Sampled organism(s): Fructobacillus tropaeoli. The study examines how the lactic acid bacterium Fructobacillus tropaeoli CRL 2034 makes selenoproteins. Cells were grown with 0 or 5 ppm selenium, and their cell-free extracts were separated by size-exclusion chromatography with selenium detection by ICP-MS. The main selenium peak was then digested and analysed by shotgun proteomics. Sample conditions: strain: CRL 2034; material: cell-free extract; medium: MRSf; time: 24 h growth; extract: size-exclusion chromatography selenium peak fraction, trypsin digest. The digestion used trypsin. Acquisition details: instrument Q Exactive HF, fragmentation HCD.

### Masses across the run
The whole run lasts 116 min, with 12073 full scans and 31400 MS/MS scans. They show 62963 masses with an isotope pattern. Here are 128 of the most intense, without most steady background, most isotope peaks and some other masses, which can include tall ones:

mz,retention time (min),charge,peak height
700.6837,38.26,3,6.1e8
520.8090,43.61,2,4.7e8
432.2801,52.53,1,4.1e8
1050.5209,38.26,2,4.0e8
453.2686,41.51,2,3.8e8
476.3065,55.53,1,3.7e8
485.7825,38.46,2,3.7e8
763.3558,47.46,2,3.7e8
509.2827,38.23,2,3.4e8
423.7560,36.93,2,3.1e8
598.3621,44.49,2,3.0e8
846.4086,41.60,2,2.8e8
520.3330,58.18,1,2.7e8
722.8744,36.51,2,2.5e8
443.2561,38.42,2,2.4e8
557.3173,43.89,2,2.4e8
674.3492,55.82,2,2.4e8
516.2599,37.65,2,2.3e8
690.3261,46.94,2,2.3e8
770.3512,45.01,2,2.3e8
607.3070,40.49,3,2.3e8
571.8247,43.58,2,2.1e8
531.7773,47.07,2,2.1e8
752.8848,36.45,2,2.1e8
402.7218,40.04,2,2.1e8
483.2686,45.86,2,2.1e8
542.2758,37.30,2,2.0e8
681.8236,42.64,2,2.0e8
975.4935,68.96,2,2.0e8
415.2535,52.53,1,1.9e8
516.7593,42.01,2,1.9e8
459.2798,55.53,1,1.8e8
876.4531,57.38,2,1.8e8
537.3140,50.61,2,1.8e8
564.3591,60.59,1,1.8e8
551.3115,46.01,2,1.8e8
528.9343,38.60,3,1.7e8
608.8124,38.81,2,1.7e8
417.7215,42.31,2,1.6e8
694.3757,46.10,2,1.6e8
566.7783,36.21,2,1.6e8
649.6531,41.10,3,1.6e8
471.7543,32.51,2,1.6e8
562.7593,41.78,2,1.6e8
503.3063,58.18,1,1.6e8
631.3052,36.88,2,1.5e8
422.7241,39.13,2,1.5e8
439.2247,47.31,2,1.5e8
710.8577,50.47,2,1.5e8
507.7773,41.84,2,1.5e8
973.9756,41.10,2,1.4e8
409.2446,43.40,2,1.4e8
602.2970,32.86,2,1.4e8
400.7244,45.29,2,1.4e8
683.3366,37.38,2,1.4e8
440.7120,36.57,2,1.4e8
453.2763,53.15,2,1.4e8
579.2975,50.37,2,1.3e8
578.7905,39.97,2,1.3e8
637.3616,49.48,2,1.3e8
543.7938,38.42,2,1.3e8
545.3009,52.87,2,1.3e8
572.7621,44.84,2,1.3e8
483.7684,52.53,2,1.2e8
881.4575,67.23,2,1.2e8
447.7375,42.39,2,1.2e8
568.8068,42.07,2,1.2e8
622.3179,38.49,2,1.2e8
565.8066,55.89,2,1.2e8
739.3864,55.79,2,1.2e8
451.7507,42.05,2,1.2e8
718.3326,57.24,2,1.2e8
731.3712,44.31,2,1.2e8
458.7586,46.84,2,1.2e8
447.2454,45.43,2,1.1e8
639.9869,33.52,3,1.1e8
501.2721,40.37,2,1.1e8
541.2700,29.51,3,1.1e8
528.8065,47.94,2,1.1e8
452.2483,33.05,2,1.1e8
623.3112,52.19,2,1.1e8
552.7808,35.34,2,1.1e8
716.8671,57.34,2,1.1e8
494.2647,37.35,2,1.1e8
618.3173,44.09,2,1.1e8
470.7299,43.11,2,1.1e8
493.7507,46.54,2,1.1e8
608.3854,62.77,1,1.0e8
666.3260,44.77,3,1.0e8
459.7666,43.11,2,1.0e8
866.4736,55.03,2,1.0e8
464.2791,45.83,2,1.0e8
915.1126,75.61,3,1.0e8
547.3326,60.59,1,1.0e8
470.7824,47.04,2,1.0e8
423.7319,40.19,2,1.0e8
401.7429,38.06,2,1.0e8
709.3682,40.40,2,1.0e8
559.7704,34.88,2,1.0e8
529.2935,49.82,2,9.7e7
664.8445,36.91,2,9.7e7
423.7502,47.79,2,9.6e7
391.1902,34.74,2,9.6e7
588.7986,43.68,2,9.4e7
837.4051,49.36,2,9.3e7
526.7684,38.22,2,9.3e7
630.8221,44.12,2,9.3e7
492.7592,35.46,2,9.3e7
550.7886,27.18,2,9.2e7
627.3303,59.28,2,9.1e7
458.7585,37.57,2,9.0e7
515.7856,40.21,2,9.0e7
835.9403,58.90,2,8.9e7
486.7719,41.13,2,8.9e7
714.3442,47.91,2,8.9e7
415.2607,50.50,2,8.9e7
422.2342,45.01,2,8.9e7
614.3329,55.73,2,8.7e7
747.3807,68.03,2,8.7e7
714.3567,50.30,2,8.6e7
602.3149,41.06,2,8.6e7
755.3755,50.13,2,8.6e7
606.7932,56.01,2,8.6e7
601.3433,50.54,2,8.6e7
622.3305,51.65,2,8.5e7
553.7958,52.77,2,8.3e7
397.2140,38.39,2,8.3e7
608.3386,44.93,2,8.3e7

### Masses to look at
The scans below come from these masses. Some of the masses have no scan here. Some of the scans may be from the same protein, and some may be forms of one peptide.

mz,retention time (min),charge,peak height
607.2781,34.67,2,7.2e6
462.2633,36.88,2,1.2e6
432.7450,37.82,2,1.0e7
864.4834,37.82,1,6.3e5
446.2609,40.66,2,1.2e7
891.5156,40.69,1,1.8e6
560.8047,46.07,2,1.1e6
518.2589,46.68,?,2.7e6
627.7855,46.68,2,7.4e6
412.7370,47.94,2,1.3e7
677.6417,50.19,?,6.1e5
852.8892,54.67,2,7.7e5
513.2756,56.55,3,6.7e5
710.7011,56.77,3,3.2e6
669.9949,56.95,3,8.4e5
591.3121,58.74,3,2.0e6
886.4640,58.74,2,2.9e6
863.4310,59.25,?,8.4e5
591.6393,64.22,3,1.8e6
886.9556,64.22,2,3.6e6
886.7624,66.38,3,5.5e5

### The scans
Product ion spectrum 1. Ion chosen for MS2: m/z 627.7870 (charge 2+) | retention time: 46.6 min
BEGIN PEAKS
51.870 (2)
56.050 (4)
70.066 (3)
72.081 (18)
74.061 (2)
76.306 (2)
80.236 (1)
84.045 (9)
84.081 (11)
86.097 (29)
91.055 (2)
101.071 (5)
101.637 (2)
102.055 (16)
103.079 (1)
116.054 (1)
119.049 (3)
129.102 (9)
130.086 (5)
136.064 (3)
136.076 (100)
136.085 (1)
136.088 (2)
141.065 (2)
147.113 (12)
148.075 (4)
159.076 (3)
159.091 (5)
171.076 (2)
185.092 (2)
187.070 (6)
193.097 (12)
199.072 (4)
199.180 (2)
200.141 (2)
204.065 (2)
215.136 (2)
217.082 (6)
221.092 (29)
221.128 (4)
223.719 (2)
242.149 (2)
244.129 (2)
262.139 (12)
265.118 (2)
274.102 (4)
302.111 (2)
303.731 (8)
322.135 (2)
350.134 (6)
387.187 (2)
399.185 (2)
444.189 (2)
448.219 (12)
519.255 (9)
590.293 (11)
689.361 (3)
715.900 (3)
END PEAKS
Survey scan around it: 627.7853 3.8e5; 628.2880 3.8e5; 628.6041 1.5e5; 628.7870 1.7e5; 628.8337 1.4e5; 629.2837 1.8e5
ID: YGESEVAAWDK
Confidence: very strong, 99%
Protein: Lipoprotein (FTRO_0060630, A0A3F3H418)
What each peak is:
BEGIN PEAKS
51.870 (2) ?
56.050 (4) ?
70.066 (3) ?
72.081 (18) imm(V)
74.061 (2) ?
76.306 (2) ?
80.236 (1) ?
84.045 (9) imm(E-H2O)
84.081 (11) imm(K-NH3)
86.097 (29) ?
91.055 (2) ?
101.071 (5) ?
101.637 (2) ?
102.055 (16) imm(E)
103.079 (1) ?
116.054 (1) ?
119.049 (3) ?
129.102 (9) y1-H2O
130.086 (5) y1-NH3
136.064 (3) ?
136.076 (100) imm(Y)
136.085 (1) ?
136.088 (2) ?
141.065 (2) ?
147.113 (12) y1
148.075 (4) ?
159.076 (3) internal GE-CO
159.091 (5) imm(W)
171.076 (2) ?
185.092 (2) ?
187.070 (6) internal GE
193.097 (12) a2
199.072 (4) internal ES-H2O
199.180 (2) ?
200.141 (2) ?
204.065 (2) ?
215.136 (2) ?
217.082 (6) internal ES
221.092 (29) b2
221.128 (4) ?
223.719 (2) ?
242.149 (2) internal VAA
244.129 (2) y2-H2O
262.139 (12) y2
265.118 (2) ?
274.102 (4) internal GES
302.111 (2) internal WD
303.731 (8) ?
322.135 (2) a3
350.134 (6) b3
387.187 (2) internal SEVA
399.185 (2) ?
444.189 (2) internal AAWD
448.219 (12) y3
519.255 (9) y4
590.293 (11) y5
689.361 (3) y6
715.900 (3) ?
END PEAKS

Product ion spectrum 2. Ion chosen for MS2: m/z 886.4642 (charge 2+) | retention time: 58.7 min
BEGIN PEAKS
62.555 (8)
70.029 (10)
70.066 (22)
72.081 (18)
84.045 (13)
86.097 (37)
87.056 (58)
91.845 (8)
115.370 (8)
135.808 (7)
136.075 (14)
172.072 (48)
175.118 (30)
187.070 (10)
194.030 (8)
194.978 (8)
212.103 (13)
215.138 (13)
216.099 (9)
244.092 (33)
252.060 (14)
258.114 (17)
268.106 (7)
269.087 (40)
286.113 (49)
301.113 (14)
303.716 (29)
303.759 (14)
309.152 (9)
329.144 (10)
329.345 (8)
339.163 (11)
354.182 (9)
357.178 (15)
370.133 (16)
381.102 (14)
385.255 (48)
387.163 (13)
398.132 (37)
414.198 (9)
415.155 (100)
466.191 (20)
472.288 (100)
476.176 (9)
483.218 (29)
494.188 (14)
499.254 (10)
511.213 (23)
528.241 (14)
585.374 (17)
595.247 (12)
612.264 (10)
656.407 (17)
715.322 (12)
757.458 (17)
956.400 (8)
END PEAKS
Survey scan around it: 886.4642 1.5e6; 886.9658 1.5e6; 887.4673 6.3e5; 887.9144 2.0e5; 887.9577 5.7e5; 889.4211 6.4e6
ID: NGNELTSIGETAISPIR
Confidence: very strong, 99%
Protein: Lipoprotein (FTRO_0060630, A0A3F3H418)
What each peak is:
BEGIN PEAKS
62.555 (8) ?
70.029 (10) ?
70.066 (22) imm(P)
72.081 (18) ?
84.045 (13) imm(E-H2O)
86.097 (37) imm(L/I)
87.056 (58) a1
91.845 (8) ?
115.370 (8) ?
135.808 (7) ?
136.075 (14) ?
172.072 (48) b2
175.118 (30) y1
187.070 (10) internal GE
194.030 (8) ?
194.978 (8) ?
212.103 (13) ?
215.138 (13) internal LT
216.099 (9) internal NE-CO
244.092 (33) internal NE
252.060 (14) ?
258.114 (17) ?
268.106 (7) b3-H2O
269.087 (40) b3-NH3
286.113 (49) b3
301.113 (14) internal GNE
303.716 (29) ?
303.759 (14) ?
309.152 (9) ?
329.144 (10) ?
329.345 (8) ?
339.163 (11) internal NEL-H2O
354.182 (9) ?
357.178 (15) internal NEL
370.133 (16) ?
381.102 (14) ?
385.255 (48) y3
387.163 (13) a4
398.132 (37) b4-NH3
414.198 (9) internal GNEL
415.155 (100) b4
466.191 (20) ?
472.288 (100) y4
476.176 (9) ?
483.218 (29) ?
494.188 (14) ?
499.254 (10) ?
511.213 (23) b5-NH3
528.241 (14) b5
585.374 (17) y5
595.247 (12) ?
612.264 (10) b6-NH3
656.407 (17) y6
715.322 (12) ?
757.458 (17) y7
956.400 (8) ?
END PEAKS

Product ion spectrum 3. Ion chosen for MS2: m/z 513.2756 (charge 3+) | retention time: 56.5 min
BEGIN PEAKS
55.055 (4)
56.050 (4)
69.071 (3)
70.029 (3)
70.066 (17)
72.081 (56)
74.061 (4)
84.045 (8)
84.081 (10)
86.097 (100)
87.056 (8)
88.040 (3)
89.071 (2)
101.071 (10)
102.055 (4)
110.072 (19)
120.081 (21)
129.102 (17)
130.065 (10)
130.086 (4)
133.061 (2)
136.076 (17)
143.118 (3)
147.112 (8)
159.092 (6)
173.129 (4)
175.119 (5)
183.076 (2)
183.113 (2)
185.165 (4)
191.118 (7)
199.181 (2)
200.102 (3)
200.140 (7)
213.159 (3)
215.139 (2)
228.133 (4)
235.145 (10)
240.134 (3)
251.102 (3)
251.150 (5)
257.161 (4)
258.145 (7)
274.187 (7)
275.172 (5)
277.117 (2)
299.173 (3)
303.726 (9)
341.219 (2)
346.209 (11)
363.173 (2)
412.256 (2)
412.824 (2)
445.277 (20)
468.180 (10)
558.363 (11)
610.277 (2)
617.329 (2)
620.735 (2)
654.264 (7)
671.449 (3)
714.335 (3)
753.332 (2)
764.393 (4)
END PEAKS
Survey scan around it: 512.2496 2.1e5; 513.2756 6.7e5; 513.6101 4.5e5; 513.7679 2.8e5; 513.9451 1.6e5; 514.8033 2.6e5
ID: DSHQWVNIIVAQK
Confidence: very strong, 99%
Protein: Lipoprotein (FTRO_0060630, A0A3F3H418)
What each peak is:
BEGIN PEAKS
55.055 (4) ?
56.050 (4) ?
69.071 (3) ?
70.029 (3) ?
70.066 (17) ?
72.081 (56) imm(V)
74.061 (4) y1++
84.045 (8) imm(Q-NH3)
84.081 (10) imm(K-NH3)
86.097 (100) imm(L/I)
87.056 (8) imm(N)
88.040 (3) a1
89.071 (2) ?
101.071 (10) imm(Q)
102.055 (4) ?
110.072 (19) imm(H)
120.081 (21) ?
129.102 (17) y1-H2O
130.065 (10) ?
130.086 (4) y1-NH3
133.061 (2) ?
136.076 (17) ?
143.118 (3) ?
147.112 (8) y1
159.092 (6) imm(W)
173.129 (4) ?
175.119 (5) ?
183.076 (2) ?
183.113 (2) ?
185.165 (4) internal IV-CO
191.118 (7) ?
199.181 (2) ?
200.102 (3) internal AQ
200.140 (7) internal NI-CO
213.159 (3) internal IV
215.139 (2) ?
228.133 (4) internal NI
235.145 (10) ?
240.134 (3) ?
251.102 (3) ?
251.150 (5) ?
257.161 (4) y2-H2O
258.145 (7) y2-NH3
274.187 (7) ?
275.172 (5) y2
277.117 (2) ?
299.173 (3) internal VAQ
303.726 (9) ?
341.219 (2) internal NII
346.209 (11) y3
363.173 (2) ?
412.256 (2) internal IVAQ
412.824 (2) ?
445.277 (20) y4
468.180 (10) b4
558.363 (11) y5
610.277 (2) ?
617.329 (2) ?
620.735 (2) ?
654.264 (7) b5
671.449 (3) y6
714.335 (3) ?
753.332 (2) b6
764.393 (4) ?
END PEAKS

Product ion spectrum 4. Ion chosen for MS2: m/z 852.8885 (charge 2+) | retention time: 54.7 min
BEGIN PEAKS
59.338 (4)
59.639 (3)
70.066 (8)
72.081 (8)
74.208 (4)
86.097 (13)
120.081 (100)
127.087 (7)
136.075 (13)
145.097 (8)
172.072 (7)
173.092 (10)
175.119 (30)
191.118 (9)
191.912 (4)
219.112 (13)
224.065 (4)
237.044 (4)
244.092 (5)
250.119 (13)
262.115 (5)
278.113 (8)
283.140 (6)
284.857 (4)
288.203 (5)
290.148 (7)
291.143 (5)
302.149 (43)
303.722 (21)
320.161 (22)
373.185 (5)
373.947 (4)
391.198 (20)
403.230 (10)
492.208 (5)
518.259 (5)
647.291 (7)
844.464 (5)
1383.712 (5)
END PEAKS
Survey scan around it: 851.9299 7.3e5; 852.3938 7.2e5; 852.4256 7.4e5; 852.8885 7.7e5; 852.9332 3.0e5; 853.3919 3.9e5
ID: ATFAFYNNQEDLDR as its M+1 isotope
Confidence: very strong, 99%
Protein: Cysteine desulfurase (R53137_KAKDMLNK_01311, A0ABM9MZF2)
What each peak is:
BEGIN PEAKS
59.338 (4) ?
59.639 (3) ?
70.066 (8) ?
72.081 (8) ?
74.208 (4) ?
86.097 (13) imm(L/I)
120.081 (100) imm(F)
127.087 (7) ?
136.075 (13) imm(Y)
145.097 (8) a2
172.072 (7) ?
173.092 (10) b2
175.119 (30) y1
191.118 (9) internal FA-CO
191.912 (4) ?
219.112 (13) internal FA
224.065 (4) ?
237.044 (4) ?
244.092 (5) ?
250.119 (13) internal YN-CO
262.115 (5) ?
278.113 (8) internal YN
283.140 (6) ?
284.857 (4) ?
288.203 (5) ?
290.148 (7) y2
291.143 (5) ?
302.149 (43) b3-H2O
303.722 (21) ?
320.161 (22) b3
373.185 (5) b4-H2O
373.947 (4) ?
391.198 (20) b4
403.230 (10) y3
492.208 (5) ?
518.259 (5) y4
647.291 (7) ?
844.464 (5) ?
1383.712 (5) ?
END PEAKS

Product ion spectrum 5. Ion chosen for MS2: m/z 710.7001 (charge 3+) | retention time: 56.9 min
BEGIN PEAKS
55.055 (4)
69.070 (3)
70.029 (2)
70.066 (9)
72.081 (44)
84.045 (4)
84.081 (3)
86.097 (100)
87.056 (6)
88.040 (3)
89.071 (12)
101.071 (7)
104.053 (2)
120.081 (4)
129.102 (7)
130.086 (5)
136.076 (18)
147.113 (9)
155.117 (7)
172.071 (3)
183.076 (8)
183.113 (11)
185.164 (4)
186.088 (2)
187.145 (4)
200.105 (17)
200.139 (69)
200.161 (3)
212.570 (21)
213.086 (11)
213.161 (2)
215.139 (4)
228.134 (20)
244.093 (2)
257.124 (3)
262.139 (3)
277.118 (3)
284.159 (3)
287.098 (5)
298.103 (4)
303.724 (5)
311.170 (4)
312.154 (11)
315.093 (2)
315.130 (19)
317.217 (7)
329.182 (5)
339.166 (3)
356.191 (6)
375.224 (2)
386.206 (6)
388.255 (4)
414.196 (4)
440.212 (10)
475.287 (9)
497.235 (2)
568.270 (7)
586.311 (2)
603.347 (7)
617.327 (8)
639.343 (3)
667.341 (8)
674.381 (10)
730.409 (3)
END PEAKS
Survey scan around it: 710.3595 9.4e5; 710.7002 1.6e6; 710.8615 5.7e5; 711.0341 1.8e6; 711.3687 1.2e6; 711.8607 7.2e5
ID: NLPDVQGAVIN[+0.9840]GNYAQSAGLK
Confidence: moderate, 80%
Close rivals: NLPDVQGAVINGN[+0.9840]YAQSAGLK - very weak, 10%
Protein: Lipoprotein (FTRO_0060630, A0A3F3H418)
What each peak is (top candidate):
BEGIN PEAKS
55.055 (4) ?
69.070 (3) ?
70.029 (2) ?
70.066 (9) imm(P)
72.081 (44) imm(V)
84.045 (4) imm(Q-NH3)
84.081 (3) imm(K-NH3)
86.097 (100) imm(L/I)
87.056 (6) a1
88.040 (3) imm(D)
89.071 (12) ?
101.071 (7) imm(Q)
104.053 (2) ?
120.081 (4) ?
129.102 (7) y1-H2O
130.086 (5) y1-NH3
136.076 (18) imm(Y)
147.113 (9) y1
155.117 (7) ?
172.071 (3) internal GN
183.076 (8) ?
183.113 (11) ?
185.164 (4) internal VI-CO
186.088 (2) internal QG
187.145 (4) ?
200.105 (17) ?
200.139 (69) a2
200.161 (3) ?
212.570 (21) ?
213.086 (11) internal PD
213.161 (2) internal VI
215.139 (4) ?
228.134 (20) b2
244.093 (2) ?
257.124 (3) internal QGA
262.139 (3) ?
277.118 (3) ?
284.159 (3) ?
287.098 (5) internal N[+0.9840]GN
298.103 (4) ?
303.724 (5) ?
311.170 (4) ?
312.154 (11) internal PDV
315.093 (2) ?
315.130 (19) ?
317.217 (7) y3
329.182 (5) y7-NH3++
339.166 (3) ?
356.191 (6) internal VQGA
375.224 (2) ?
386.206 (6) ?
388.255 (4) y4
414.196 (4) ?
440.212 (10) b4
475.287 (9) y5
497.235 (2) internal PDVQG
568.270 (7) internal PDVQGA
586.311 (2) ?
603.347 (7) y6
617.327 (8) ?
639.343 (3) a6
667.341 (8) b6
674.381 (10) y7
730.409 (3) ?
END PEAKS

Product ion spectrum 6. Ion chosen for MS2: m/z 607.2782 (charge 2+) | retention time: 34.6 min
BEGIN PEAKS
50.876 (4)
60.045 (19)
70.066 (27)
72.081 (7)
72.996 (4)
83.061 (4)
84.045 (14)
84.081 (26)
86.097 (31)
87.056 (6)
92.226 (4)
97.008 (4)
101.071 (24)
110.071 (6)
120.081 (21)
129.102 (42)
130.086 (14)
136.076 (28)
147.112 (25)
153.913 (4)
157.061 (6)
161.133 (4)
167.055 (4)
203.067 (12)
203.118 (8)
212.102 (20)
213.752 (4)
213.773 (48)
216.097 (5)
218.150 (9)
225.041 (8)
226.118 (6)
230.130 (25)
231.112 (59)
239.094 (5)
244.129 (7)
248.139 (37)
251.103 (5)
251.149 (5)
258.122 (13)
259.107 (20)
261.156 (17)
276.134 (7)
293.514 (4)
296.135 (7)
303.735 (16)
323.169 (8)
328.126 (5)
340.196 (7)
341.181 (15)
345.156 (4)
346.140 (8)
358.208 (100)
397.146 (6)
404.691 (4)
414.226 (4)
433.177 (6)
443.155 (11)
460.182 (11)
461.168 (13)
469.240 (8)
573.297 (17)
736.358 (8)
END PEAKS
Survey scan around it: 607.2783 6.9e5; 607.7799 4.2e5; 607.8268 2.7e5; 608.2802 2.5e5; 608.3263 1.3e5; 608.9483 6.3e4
ID: QFSDYSQPNK
Confidence: very strong, 99%
Protein: Lipoprotein (FTRO_0060630, A0A3F3H418)
What each peak is:
BEGIN PEAKS
50.876 (4) ?
60.045 (19) imm(S)
70.066 (27) imm(P)
72.081 (7) ?
72.996 (4) ?
83.061 (4) ?
84.045 (14) imm(Q-NH3)
84.081 (26) imm(K-NH3)
86.097 (31) ?
87.056 (6) imm(N)
92.226 (4) ?
97.008 (4) ?
101.071 (24) a1
110.071 (6) ?
120.081 (21) imm(F)
129.102 (42) y1-H2O
130.086 (14) y1-NH3
136.076 (28) imm(Y)
147.112 (25) y1
153.913 (4) ?
157.061 (6) ?
161.133 (4) ?
167.055 (4) ?
203.067 (12) internal SD
203.118 (8) ?
212.102 (20) internal PN
213.752 (4) ?
213.773 (48) ?
216.097 (5) internal SQ
218.150 (9) ?
225.041 (8) ?
226.118 (6) internal QP
230.130 (25) ?
231.112 (59) ?
239.094 (5) ?
244.129 (7) y2-NH3
248.139 (37) a2
251.103 (5) internal YS
251.149 (5) ?
258.122 (13) b2-H2O
259.107 (20) b2-NH3
261.156 (17) y2
276.134 (7) b2
293.514 (4) ?
296.135 (7) ?
303.735 (16) ?
323.169 (8) ?
328.126 (5) ?
340.196 (7) y3-H2O
341.181 (15) y3-NH3
345.156 (4) b3-H2O
346.140 (8) b3-NH3
358.208 (100) y3
397.146 (6) ?
404.691 (4) ?
414.226 (4) ?
433.177 (6) ?
443.155 (11) ?
460.182 (11) b4-H2O
461.168 (13) b4-NH3
469.240 (8) y4-NH3
573.297 (17) y5
736.358 (8) y6
END PEAKS

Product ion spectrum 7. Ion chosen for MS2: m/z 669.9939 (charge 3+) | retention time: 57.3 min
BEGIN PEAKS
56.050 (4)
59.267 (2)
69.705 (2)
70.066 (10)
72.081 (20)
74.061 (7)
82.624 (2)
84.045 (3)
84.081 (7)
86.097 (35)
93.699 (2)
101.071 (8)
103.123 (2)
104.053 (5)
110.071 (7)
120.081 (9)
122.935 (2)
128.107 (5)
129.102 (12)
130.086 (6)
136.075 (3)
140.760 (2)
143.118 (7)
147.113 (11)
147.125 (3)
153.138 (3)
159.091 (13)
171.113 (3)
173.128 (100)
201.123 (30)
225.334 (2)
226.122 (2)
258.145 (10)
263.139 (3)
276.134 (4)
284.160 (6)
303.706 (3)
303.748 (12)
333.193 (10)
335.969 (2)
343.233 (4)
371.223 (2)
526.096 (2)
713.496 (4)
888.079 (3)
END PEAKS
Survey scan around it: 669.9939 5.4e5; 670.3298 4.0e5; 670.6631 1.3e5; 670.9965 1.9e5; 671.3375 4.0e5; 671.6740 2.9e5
ID: TVTVGIMSANKDDDDIWK
Confidence: weak, 60%
Close rivals: something unlisted - weak, 40%
Protein: Lipoprotein (FTRO_0060630, A0A3F3H418), if the peptide is right
What each peak is:
BEGIN PEAKS
56.050 (4) ?
59.267 (2) ?
69.705 (2) ?
70.066 (10) ?
72.081 (20) imm(V)
74.061 (7) y1++
82.624 (2) ?
84.045 (3) ?
84.081 (7) imm(K-NH3)
86.097 (35) imm(L/I)
93.699 (2) ?
101.071 (8) ?
103.123 (2) ?
104.053 (5) imm(M)
110.071 (7) ?
120.081 (9) ?
122.935 (2) ?
128.107 (5) ?
129.102 (12) y1-H2O
130.086 (6) y1-NH3
136.075 (3) ?
140.760 (2) ?
143.118 (7) internal GI-CO
147.113 (11) y1
147.125 (3) ?
153.138 (3) ?
159.091 (13) imm(W)
171.113 (3) internal GI
173.128 (100) a2
201.123 (30) b2
225.334 (2) ?
226.122 (2) ?
258.145 (10) internal TVG
263.139 (3) ?
276.134 (4) ?
284.160 (6) b3-H2O
303.706 (3) ?
303.748 (12) ?
333.193 (10) y2
335.969 (2) ?
343.233 (4) ?
371.223 (2) ?
526.096 (2) ?
713.496 (4) ?
888.079 (3) ?
END PEAKS

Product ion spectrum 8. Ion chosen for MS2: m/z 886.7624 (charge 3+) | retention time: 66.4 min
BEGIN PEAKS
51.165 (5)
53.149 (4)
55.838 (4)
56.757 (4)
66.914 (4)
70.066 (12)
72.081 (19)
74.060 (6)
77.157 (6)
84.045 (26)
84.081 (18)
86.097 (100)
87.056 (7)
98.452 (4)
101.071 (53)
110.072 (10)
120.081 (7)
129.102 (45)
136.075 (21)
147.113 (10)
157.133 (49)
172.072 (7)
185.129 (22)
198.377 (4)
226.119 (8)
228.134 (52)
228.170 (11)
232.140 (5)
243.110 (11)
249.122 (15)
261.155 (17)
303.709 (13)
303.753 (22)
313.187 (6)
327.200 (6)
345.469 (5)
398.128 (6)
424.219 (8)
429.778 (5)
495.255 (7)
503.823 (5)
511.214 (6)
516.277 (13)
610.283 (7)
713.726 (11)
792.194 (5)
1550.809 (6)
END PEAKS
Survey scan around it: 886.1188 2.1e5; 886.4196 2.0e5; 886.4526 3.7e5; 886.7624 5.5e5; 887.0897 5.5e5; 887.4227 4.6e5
ID: ALQNGDIDLNSFQHYAFLDAYNK as its M+1 isotope
Confidence: strong, 85%
Close rivals: something unlisted - very weak, 15%
Protein: Lipoprotein (FTRO_0060630, A0A3F3H418)
What each peak is:
BEGIN PEAKS
51.165 (5) ?
53.149 (4) ?
55.838 (4) ?
56.757 (4) ?
66.914 (4) ?
70.066 (12) ?
72.081 (19) ?
74.060 (6) y1++
77.157 (6) ?
84.045 (26) imm(Q-NH3)
84.081 (18) imm(K-NH3)
86.097 (100) imm(L/I)
87.056 (7) imm(N)
98.452 (4) ?
101.071 (53) imm(Q)
110.072 (10) imm(H)
120.081 (7) imm(F)
129.102 (45) y1-H2O
136.075 (21) imm(Y)
147.113 (10) y1
157.133 (49) a2
172.072 (7) ?
185.129 (22) b2
198.377 (4) ?
226.119 (8) ?
228.134 (52) ?
228.170 (11) ?
232.140 (5) ?
243.110 (11) ?
249.122 (15) ?
261.155 (17) y2
303.709 (13) ?
303.753 (22) ?
313.187 (6) b3
327.200 (6) ?
345.469 (5) ?
398.128 (6) ?
424.219 (8) y3
429.778 (5) ?
495.255 (7) y4
503.823 (5) ?
511.214 (6) ?
516.277 (13) ?
610.283 (7) y5
713.726 (11) ?
792.194 (5) ?
1550.809 (6) ?
END PEAKS

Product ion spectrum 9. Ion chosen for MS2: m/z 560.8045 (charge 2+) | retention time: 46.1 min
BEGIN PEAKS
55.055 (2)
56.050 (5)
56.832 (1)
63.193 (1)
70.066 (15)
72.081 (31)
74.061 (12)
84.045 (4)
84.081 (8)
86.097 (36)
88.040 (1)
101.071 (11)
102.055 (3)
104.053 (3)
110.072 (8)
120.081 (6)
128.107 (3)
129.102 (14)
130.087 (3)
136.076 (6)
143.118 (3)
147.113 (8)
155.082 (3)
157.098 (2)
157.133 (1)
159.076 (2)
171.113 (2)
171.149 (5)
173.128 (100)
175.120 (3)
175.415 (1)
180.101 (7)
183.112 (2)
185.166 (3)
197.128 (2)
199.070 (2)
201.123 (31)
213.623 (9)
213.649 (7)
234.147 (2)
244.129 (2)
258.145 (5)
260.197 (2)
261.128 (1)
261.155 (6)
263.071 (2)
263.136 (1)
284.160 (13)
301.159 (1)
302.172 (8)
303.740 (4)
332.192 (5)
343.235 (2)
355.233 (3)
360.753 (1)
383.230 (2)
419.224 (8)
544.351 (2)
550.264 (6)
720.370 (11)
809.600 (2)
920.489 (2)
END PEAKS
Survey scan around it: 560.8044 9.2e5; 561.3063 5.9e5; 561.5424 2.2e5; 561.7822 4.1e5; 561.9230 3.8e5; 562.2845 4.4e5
ID: TVTVGIMSANK
Confidence: very strong, 99%
Protein: Lipoprotein (FTRO_0060630, A0A3F3H418)
What each peak is:
BEGIN PEAKS
55.055 (2) ?
56.050 (5) ?
56.832 (1) ?
63.193 (1) ?
70.066 (15) ?
72.081 (31) imm(V)
74.061 (12) a1
84.045 (4) ?
84.081 (8) imm(K-NH3)
86.097 (36) imm(L/I)
88.040 (1) ?
101.071 (11) ?
102.055 (3) ?
104.053 (3) imm(M)
110.072 (8) ?
120.081 (6) ?
128.107 (3) ?
129.102 (14) y1-H2O
130.087 (3) y1-NH3
136.076 (6) ?
143.118 (3) internal GI-CO
147.113 (8) y1
155.082 (3) ?
157.098 (2) internal VG
157.133 (1) ?
159.076 (2) internal SA
171.113 (2) internal GI
171.149 (5) ?
173.128 (100) a2
175.120 (3) ?
175.415 (1) ?
180.101 (7) ?
183.112 (2) b2-H2O
185.166 (3) ?
197.128 (2) ?
199.070 (2) ?
201.123 (31) b2
213.623 (9) ?
213.649 (7) ?
234.147 (2) ?
244.129 (2) y2-NH3
258.145 (5) internal TVG
260.197 (2) ?
261.128 (1) ?
261.155 (6) y2
263.071 (2) ?
263.136 (1) ?
284.160 (13) b3-H2O
301.159 (1) ?
302.172 (8) b3
303.740 (4) ?
332.192 (5) y3
343.235 (2) ?
355.233 (3) ?
360.753 (1) ?
383.230 (2) b4-H2O
419.224 (8) y4
544.351 (2) ?
550.264 (6) y5
720.370 (11) y7
809.600 (2) ?
920.489 (2) y9
END PEAKS

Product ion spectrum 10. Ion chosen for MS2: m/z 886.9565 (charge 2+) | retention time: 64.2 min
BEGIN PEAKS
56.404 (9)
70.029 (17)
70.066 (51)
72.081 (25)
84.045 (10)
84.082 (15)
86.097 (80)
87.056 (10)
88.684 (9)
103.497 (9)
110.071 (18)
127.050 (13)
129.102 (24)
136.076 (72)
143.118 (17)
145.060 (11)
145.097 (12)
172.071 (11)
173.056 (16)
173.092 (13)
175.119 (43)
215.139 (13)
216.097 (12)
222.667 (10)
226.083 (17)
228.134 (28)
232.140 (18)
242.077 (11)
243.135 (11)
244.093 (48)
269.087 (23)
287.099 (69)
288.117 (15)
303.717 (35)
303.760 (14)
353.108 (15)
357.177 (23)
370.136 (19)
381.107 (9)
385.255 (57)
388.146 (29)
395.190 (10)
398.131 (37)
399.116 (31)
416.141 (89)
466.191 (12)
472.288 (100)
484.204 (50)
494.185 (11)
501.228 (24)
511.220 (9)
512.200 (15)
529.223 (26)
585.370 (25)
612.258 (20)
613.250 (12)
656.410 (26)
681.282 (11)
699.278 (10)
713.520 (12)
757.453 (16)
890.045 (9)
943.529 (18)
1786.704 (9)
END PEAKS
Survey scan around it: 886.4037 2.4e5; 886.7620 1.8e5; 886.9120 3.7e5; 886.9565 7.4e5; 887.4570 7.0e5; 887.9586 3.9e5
Relative to scan 2, this peptide measures about 0.98 Da heavier. The peaks in common include scan 2's y1, y3, y4, y5, y6 and y7. Shifted by that mass: scan 2's b2 to 173.056, b3 to 287.099, b4 to 416.141, b5 to 529.223.
ID: N[+0.9840]GNELTSIGETAISPIR
Confidence: weak, 55%
Close rivals: NGN[+0.9840]ELTSIGETAISPIR - weak, 45%
Protein: Lipoprotein (FTRO_0060630, A0A3F3H418)
What each peak is (top candidate):
BEGIN PEAKS
56.404 (9) ?
70.029 (17) ?
70.066 (51) imm(P)
72.081 (25) ?
84.045 (10) imm(E-H2O)
84.082 (15) ?
86.097 (80) imm(L/I)
87.056 (10) imm(N)
88.684 (9) ?
103.497 (9) ?
110.071 (18) ?
127.050 (13) ?
129.102 (24) ?
136.076 (72) ?
143.118 (17) ?
145.060 (11) a2
145.097 (12) internal TA-CO
172.071 (11) internal GN
173.056 (16) b2
173.092 (13) internal TA
175.119 (43) y1
215.139 (13) internal LT
216.097 (12) internal NE-CO
222.667 (10) ?
226.083 (17) internal NE-H2O
228.134 (28) ?
232.140 (18) ?
242.077 (11) ?
243.135 (11) internal EL
244.093 (48) internal NE
269.087 (23) b3-H2O
287.099 (69) b3
288.117 (15) internal GET
303.717 (35) ?
303.760 (14) ?
353.108 (15) ?
357.177 (23) internal NEL
370.136 (19) ?
381.107 (9) ?
385.255 (57) y3
388.146 (29) a4
395.190 (10) ?
398.131 (37) b4-H2O
399.116 (31) b4-NH3
416.141 (89) b4
466.191 (12) ?
472.288 (100) y4
484.204 (50) ?
494.185 (11) ?
501.228 (24) a5
511.220 (9) b5-H2O
512.200 (15) b5-NH3
529.223 (26) b5
585.370 (25) y5
612.258 (20) b6-H2O
613.250 (12) b6-NH3
656.410 (26) y6
681.282 (11) ?
699.278 (10) ?
713.520 (12) ?
757.453 (16) y7
890.045 (9) ?
943.529 (18) y9
1786.704 (9) ?
END PEAKS

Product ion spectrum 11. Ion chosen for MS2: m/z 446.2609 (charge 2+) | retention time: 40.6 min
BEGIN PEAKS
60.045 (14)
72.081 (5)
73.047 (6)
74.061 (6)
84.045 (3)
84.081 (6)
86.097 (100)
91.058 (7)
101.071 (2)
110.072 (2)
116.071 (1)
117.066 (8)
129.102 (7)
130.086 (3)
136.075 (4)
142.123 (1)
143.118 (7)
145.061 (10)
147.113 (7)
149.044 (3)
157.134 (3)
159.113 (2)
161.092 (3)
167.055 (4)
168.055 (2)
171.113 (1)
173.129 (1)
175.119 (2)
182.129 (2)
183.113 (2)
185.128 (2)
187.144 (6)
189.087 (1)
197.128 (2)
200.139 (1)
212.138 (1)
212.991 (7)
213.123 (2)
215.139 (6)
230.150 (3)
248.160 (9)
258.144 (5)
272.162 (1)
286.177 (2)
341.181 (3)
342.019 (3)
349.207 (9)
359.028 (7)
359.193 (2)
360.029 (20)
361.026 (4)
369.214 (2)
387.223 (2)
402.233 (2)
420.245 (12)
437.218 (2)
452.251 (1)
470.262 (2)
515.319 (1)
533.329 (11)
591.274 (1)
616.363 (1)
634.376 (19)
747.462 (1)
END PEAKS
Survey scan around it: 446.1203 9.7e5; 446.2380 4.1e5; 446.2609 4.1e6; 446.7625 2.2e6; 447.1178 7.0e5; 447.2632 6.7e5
ID: SGLTLATTK
Confidence: very strong, 99%
Protein: Lipoprotein (FTRO_0060630, A0A3F3H418)
What each peak is:
BEGIN PEAKS
60.045 (14) a1
72.081 (5) ?
73.047 (6) ?
74.061 (6) imm(T)
84.045 (3) ?
84.081 (6) imm(K-NH3)
86.097 (100) imm(L/I)
91.058 (7) ?
101.071 (2) ?
110.072 (2) ?
116.071 (1) ?
117.066 (8) a2
129.102 (7) y1-H2O
130.086 (3) y1-NH3
136.075 (4) ?
142.123 (1) ?
143.118 (7) internal GL-CO
145.061 (10) b2
147.113 (7) y1
149.044 (3) ?
157.134 (3) internal LA-CO
159.113 (2) ?
161.092 (3) ?
167.055 (4) ?
168.055 (2) ?
171.113 (1) internal GL
173.129 (1) ?
175.119 (2) ?
182.129 (2) ?
183.113 (2) ?
185.128 (2) internal LA
187.144 (6) internal LT-CO
189.087 (1) ?
197.128 (2) internal LT-H2O
200.139 (1) ?
212.138 (1) ?
212.991 (7) ?
213.123 (2) ?
215.139 (6) internal LT
230.150 (3) a3
248.160 (9) y2
258.144 (5) b3
272.162 (1) internal GLT
286.177 (2) internal TLA
341.181 (3) b4-H2O
342.019 (3) ?
349.207 (9) y3
359.028 (7) ?
359.193 (2) b4
360.029 (20) ?
361.026 (4) ?
369.214 (2) ?
387.223 (2) internal TLAT
402.233 (2) y4-H2O
420.245 (12) y4
437.218 (2) ?
452.251 (1) ?
470.262 (2) ?
515.319 (1) y5-H2O
533.329 (11) y5
591.274 (1) ?
616.363 (1) y6-H2O
634.376 (19) y6
747.462 (1) y7
END PEAKS

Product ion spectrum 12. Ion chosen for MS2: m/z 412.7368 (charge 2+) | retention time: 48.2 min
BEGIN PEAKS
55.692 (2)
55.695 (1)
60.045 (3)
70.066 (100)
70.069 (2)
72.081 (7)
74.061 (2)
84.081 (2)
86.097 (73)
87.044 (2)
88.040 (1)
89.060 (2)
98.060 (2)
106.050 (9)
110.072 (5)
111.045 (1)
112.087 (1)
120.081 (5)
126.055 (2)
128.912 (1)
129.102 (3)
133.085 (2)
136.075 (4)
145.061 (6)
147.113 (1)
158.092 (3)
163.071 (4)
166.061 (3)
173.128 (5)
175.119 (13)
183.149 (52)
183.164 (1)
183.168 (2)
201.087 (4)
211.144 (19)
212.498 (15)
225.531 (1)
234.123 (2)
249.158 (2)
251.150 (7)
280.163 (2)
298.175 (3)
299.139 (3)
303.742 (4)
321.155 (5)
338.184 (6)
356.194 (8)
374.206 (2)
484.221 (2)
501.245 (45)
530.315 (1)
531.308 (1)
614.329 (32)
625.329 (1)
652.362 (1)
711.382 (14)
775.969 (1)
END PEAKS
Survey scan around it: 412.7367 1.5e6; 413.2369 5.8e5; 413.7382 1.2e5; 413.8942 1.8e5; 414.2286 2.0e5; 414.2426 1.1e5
ID: no confident match

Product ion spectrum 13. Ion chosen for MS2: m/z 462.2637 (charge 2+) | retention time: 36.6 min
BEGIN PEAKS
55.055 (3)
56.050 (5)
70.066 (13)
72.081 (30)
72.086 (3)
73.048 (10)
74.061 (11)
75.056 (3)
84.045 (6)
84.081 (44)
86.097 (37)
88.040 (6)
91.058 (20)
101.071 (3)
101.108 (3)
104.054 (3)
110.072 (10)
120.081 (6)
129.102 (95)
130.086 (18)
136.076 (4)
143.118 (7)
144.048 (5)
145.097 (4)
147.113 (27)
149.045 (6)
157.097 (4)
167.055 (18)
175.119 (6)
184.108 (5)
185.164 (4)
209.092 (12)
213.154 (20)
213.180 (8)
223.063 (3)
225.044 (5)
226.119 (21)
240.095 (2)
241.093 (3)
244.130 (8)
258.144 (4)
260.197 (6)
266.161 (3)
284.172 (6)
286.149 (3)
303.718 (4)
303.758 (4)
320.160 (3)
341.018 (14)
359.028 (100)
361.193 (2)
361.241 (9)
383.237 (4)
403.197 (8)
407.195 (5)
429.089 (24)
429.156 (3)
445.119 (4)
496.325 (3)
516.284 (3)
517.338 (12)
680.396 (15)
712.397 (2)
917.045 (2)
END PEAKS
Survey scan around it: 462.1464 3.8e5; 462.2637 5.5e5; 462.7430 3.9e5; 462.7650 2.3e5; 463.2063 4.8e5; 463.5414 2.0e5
ID: DKYGVTIK
Confidence: very strong, 99%
Protein: Lipoprotein (FTRO_0060630, A0A3F3H418)
What each peak is:
BEGIN PEAKS
55.055 (3) ?
56.050 (5) ?
70.066 (13) ?
72.081 (30) imm(V)
72.086 (3) ?
73.048 (10) ?
74.061 (11) imm(T)
75.056 (3) ?
84.045 (6) ?
84.081 (44) imm(K-NH3)
86.097 (37) imm(L/I)
88.040 (6) a1
91.058 (20) ?
101.071 (3) ?
101.108 (3) imm(K)
104.054 (3) ?
110.072 (10) ?
120.081 (6) ?
129.102 (95) y1-H2O
130.086 (18) y1-NH3
136.076 (4) imm(Y)
143.118 (7) ?
144.048 (5) ?
145.097 (4) ?
147.113 (27) y1
149.045 (6) ?
157.097 (4) ?
167.055 (18) ?
175.119 (6) ?
184.108 (5) ?
185.164 (4) ?
209.092 (12) ?
213.154 (20) ?
213.180 (8) ?
223.063 (3) ?
225.044 (5) ?
226.119 (21) b2-H2O
240.095 (2) ?
241.093 (3) ?
244.130 (8) b2
258.144 (4) internal GVT
260.197 (6) y2
266.161 (3) ?
284.172 (6) ?
286.149 (3) ?
303.718 (4) ?
303.758 (4) ?
320.160 (3) internal YGV
341.018 (14) ?
359.028 (100) ?
361.193 (2) ?
361.241 (9) y3
383.237 (4) ?
403.197 (8) ?
407.195 (5) b3
429.089 (24) ?
429.156 (3) ?
445.119 (4) ?
496.325 (3) ?
516.284 (3) ?
517.338 (12) y5
680.396 (15) y6
712.397 (2) ?
917.045 (2) ?
END PEAKS

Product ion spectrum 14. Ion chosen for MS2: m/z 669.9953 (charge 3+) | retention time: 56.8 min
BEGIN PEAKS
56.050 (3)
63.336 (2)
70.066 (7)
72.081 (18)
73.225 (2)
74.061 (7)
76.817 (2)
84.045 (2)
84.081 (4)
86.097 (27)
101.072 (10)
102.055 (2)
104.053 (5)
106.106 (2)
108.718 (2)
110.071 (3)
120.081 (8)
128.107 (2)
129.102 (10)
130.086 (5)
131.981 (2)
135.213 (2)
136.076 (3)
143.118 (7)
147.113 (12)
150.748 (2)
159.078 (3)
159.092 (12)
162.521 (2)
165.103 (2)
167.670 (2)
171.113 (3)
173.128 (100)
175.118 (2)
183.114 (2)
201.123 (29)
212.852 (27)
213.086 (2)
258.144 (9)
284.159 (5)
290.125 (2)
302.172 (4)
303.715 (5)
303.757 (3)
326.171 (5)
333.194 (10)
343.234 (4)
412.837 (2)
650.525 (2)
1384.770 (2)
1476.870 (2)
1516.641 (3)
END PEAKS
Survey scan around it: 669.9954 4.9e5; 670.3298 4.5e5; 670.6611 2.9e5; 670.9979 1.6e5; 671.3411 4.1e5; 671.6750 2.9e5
Relative to scan 9, this peptide measures about 887.37 Da heavier. Shared peaks include that scan's b2, b3 and y1.
ID: TVTVGIMSANKDDDDIWK
Confidence: weak, 60%
Close rivals: something unlisted - weak, 40%
Protein: Lipoprotein (FTRO_0060630, A0A3F3H418), if the peptide is right
What each peak is:
BEGIN PEAKS
56.050 (3) ?
63.336 (2) ?
70.066 (7) ?
72.081 (18) imm(V)
73.225 (2) ?
74.061 (7) y1++
76.817 (2) ?
84.045 (2) ?
84.081 (4) imm(K-NH3)
86.097 (27) imm(L/I)
101.072 (10) ?
102.055 (2) ?
104.053 (5) imm(M)
106.106 (2) ?
108.718 (2) ?
110.071 (3) ?
120.081 (8) ?
128.107 (2) ?
129.102 (10) y1-H2O
130.086 (5) y1-NH3
131.981 (2) ?
135.213 (2) ?
136.076 (3) ?
143.118 (7) internal GI-CO
147.113 (12) y1
150.748 (2) ?
159.078 (3) internal SA
159.092 (12) imm(W)
162.521 (2) ?
165.103 (2) ?
167.670 (2) ?
171.113 (3) internal GI
173.128 (100) a2
175.118 (2) ?
183.114 (2) b2-H2O
201.123 (29) b2
212.852 (27) ?
213.086 (2) ?
258.144 (9) internal TVG
284.159 (5) b3-H2O
290.125 (2) ?
302.172 (4) b3
303.715 (5) ?
303.757 (3) ?
326.171 (5) ?
333.194 (10) y2
343.234 (4) ?
412.837 (2) ?
650.525 (2) ?
1384.770 (2) ?
1476.870 (2) ?
1516.641 (3) ?
END PEAKS

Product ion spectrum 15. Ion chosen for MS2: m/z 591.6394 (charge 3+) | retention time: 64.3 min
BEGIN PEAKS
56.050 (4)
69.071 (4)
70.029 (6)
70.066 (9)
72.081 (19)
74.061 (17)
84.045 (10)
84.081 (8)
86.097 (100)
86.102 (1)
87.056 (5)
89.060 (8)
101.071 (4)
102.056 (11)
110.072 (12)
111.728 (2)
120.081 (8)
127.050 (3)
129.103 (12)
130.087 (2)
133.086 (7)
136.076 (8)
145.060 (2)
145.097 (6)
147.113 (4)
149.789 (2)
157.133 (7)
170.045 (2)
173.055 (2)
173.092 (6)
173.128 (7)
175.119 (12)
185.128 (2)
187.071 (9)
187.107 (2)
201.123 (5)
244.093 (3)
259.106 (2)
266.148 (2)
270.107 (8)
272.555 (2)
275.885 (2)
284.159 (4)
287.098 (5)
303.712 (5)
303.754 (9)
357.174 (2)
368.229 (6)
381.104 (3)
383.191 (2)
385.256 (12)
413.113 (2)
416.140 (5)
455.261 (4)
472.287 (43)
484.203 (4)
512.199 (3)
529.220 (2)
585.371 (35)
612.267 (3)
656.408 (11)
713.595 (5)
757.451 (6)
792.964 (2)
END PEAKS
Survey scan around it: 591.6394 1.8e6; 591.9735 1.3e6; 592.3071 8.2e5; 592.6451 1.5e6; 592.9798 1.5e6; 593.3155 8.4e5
Compared with scan 2, the neutral mass is about 0.98 Da heavier. The peaks in common include that scan's y1, y3, y4, y5, y6 and y7. Shifted by that mass: that scan's b2 to 173.055, b3 to 287.098, b4 to 416.140, b5 to 529.220.
ID: N[+0.9840]GNELTSIGETAISPIR
Confidence: strong, 95%
Protein: Lipoprotein (FTRO_0060630, A0A3F3H418)
What each peak is:
BEGIN PEAKS
56.050 (4) ?
69.071 (4) ?
70.029 (6) ?
70.066 (9) imm(P)
72.081 (19) ?
74.061 (17) imm(T)
84.045 (10) imm(E-H2O)
84.081 (8) ?
86.097 (100) imm(L/I)
86.102 (1) ?
87.056 (5) imm(N)
89.060 (8) ?
101.071 (4) ?
102.056 (11) imm(E)
110.072 (12) ?
111.728 (2) ?
120.081 (8) ?
127.050 (3) ?
129.103 (12) ?
130.087 (2) ?
133.086 (7) ?
136.076 (8) ?
145.060 (2) a2
145.097 (6) internal TA-CO
147.113 (4) ?
149.789 (2) ?
157.133 (7) internal AI-CO
170.045 (2) ?
173.055 (2) b2
173.092 (6) internal TA
173.128 (7) internal SI-CO
175.119 (12) y1
185.128 (2) internal AI
187.071 (9) internal GE
187.107 (2) ?
201.123 (5) internal SI
244.093 (3) internal NE
259.106 (2) a3
266.148 (2) ?
270.107 (8) ?
272.555 (2) ?
275.885 (2) ?
284.159 (4) ?
287.098 (5) b3
303.712 (5) ?
303.754 (9) ?
357.174 (2) internal NEL
368.229 (6) y3-NH3
381.104 (3) ?
383.191 (2) ?
385.256 (12) y3
413.113 (2) ?
416.140 (5) b4
455.261 (4) y4-NH3
472.287 (43) y4
484.203 (4) ?
512.199 (3) b5-NH3
529.220 (2) b5
585.371 (35) y5
612.267 (3) b6-H2O
656.408 (11) y6
713.595 (5) ?
757.451 (6) y7
792.964 (2) ?
END PEAKS

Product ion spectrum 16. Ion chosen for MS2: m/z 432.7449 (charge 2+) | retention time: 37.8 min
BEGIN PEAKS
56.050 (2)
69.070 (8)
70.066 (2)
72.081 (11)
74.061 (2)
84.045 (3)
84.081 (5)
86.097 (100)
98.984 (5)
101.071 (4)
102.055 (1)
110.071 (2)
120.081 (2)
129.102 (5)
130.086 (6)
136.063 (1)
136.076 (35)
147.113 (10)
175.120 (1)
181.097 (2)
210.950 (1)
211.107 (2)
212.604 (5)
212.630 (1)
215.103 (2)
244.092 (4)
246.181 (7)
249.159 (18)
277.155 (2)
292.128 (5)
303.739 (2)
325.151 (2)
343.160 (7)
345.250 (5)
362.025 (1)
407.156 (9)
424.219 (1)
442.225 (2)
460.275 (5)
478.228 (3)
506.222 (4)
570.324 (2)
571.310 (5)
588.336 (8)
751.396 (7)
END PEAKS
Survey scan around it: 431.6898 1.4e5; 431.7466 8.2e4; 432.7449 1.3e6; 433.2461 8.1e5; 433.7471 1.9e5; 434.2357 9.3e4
ID: IYQDVVK
Confidence: very strong, 99%
Protein: Lipoprotein (FTRO_0060630, A0A3F3H418)
What each peak is:
BEGIN PEAKS
56.050 (2) ?
69.070 (8) ?
70.066 (2) ?
72.081 (11) imm(V)
74.061 (2) ?
84.045 (3) imm(Q-NH3)
84.081 (5) imm(K-NH3)
86.097 (100) imm(L/I)
98.984 (5) ?
101.071 (4) imm(Q)
102.055 (1) ?
110.071 (2) ?
120.081 (2) ?
129.102 (5) y1-H2O
130.086 (6) y1-NH3
136.063 (1) ?
136.076 (35) imm(Y)
147.113 (10) y1
175.120 (1) ?
181.097 (2) ?
210.950 (1) ?
211.107 (2) ?
212.604 (5) ?
212.630 (1) ?
215.103 (2) internal DV
244.092 (4) internal QD
246.181 (7) y2
249.159 (18) a2
277.155 (2) b2
292.128 (5) internal YQ
303.739 (2) ?
325.151 (2) ?
343.160 (7) internal QDV
345.250 (5) y3
362.025 (1) ?
407.156 (9) internal YQD
424.219 (1) ?
442.225 (2) ?
460.275 (5) y4
478.228 (3) ?
506.222 (4) internal YQDV
570.324 (2) y5-H2O
571.310 (5) y5-NH3
588.336 (8) y5
751.396 (7) y6
END PEAKS

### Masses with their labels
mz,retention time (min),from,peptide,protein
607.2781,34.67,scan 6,QFSDYSQPNK,Lipoprotein (A0A3F3H418)
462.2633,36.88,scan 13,DKYGVTIK,Lipoprotein (A0A3F3H418)
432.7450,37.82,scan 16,IYQDVVK,Lipoprotein (A0A3F3H418)
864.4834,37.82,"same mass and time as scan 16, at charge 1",IYQDVVK,Lipoprotein (A0A3F3H418)
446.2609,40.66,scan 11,SGLTLATTK,Lipoprotein (A0A3F3H418)
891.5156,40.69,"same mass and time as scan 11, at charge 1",SGLTLATTK,Lipoprotein (A0A3F3H418)
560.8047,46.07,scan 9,TVTVGIMSANK,Lipoprotein (A0A3F3H418)
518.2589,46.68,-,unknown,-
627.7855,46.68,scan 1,YGESEVAAWDK,Lipoprotein (A0A3F3H418)
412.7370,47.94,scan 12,unknown,-
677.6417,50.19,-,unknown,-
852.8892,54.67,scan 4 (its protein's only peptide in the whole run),ATFAFYNNQEDLDR as its M+1 isotope,Cysteine desulfurase (A0ABM9MZF2) (rests on one peptide)
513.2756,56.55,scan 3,DSHQWVNIIVAQK,Lipoprotein (A0A3F3H418)
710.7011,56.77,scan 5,NLPDVQGAVIN[+0.9840]GNYAQSAGLK (uncertain),Lipoprotein (A0A3F3H418)
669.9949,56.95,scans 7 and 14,TVTVGIMSANKDDDDIWK (uncertain),"Lipoprotein (A0A3F3H418), if the peptide is right"
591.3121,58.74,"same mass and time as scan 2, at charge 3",NGNELTSIGETAISPIR,Lipoprotein (A0A3F3H418)
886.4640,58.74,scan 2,NGNELTSIGETAISPIR,Lipoprotein (A0A3F3H418)
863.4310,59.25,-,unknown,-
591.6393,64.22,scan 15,N[+0.9840]GNELTSIGETAISPIR,Lipoprotein (A0A3F3H418)
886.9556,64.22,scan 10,N[+0.9840]GNELTSIGETAISPIR (site uncertain),Lipoprotein (A0A3F3H418)
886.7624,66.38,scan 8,ALQNGDIDLNSFQHYAFLDAYNK as its M+1 isotope,Lipoprotein (A0A3F3H418)

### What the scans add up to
- Scans 1, 2, 3, 5, 6, 8, 9, 10, 11, 13, 15 and 16: 10 peptides of Lipoprotein (FTRO_0060630, A0A3F3H418). These scans cover residues 34-44, 59-66, 69-101, 103-119, 163-171, 193-213, 226-238, 245-251 and 266-276 of its 279 residues. Scans 7 and 14 may belong here too.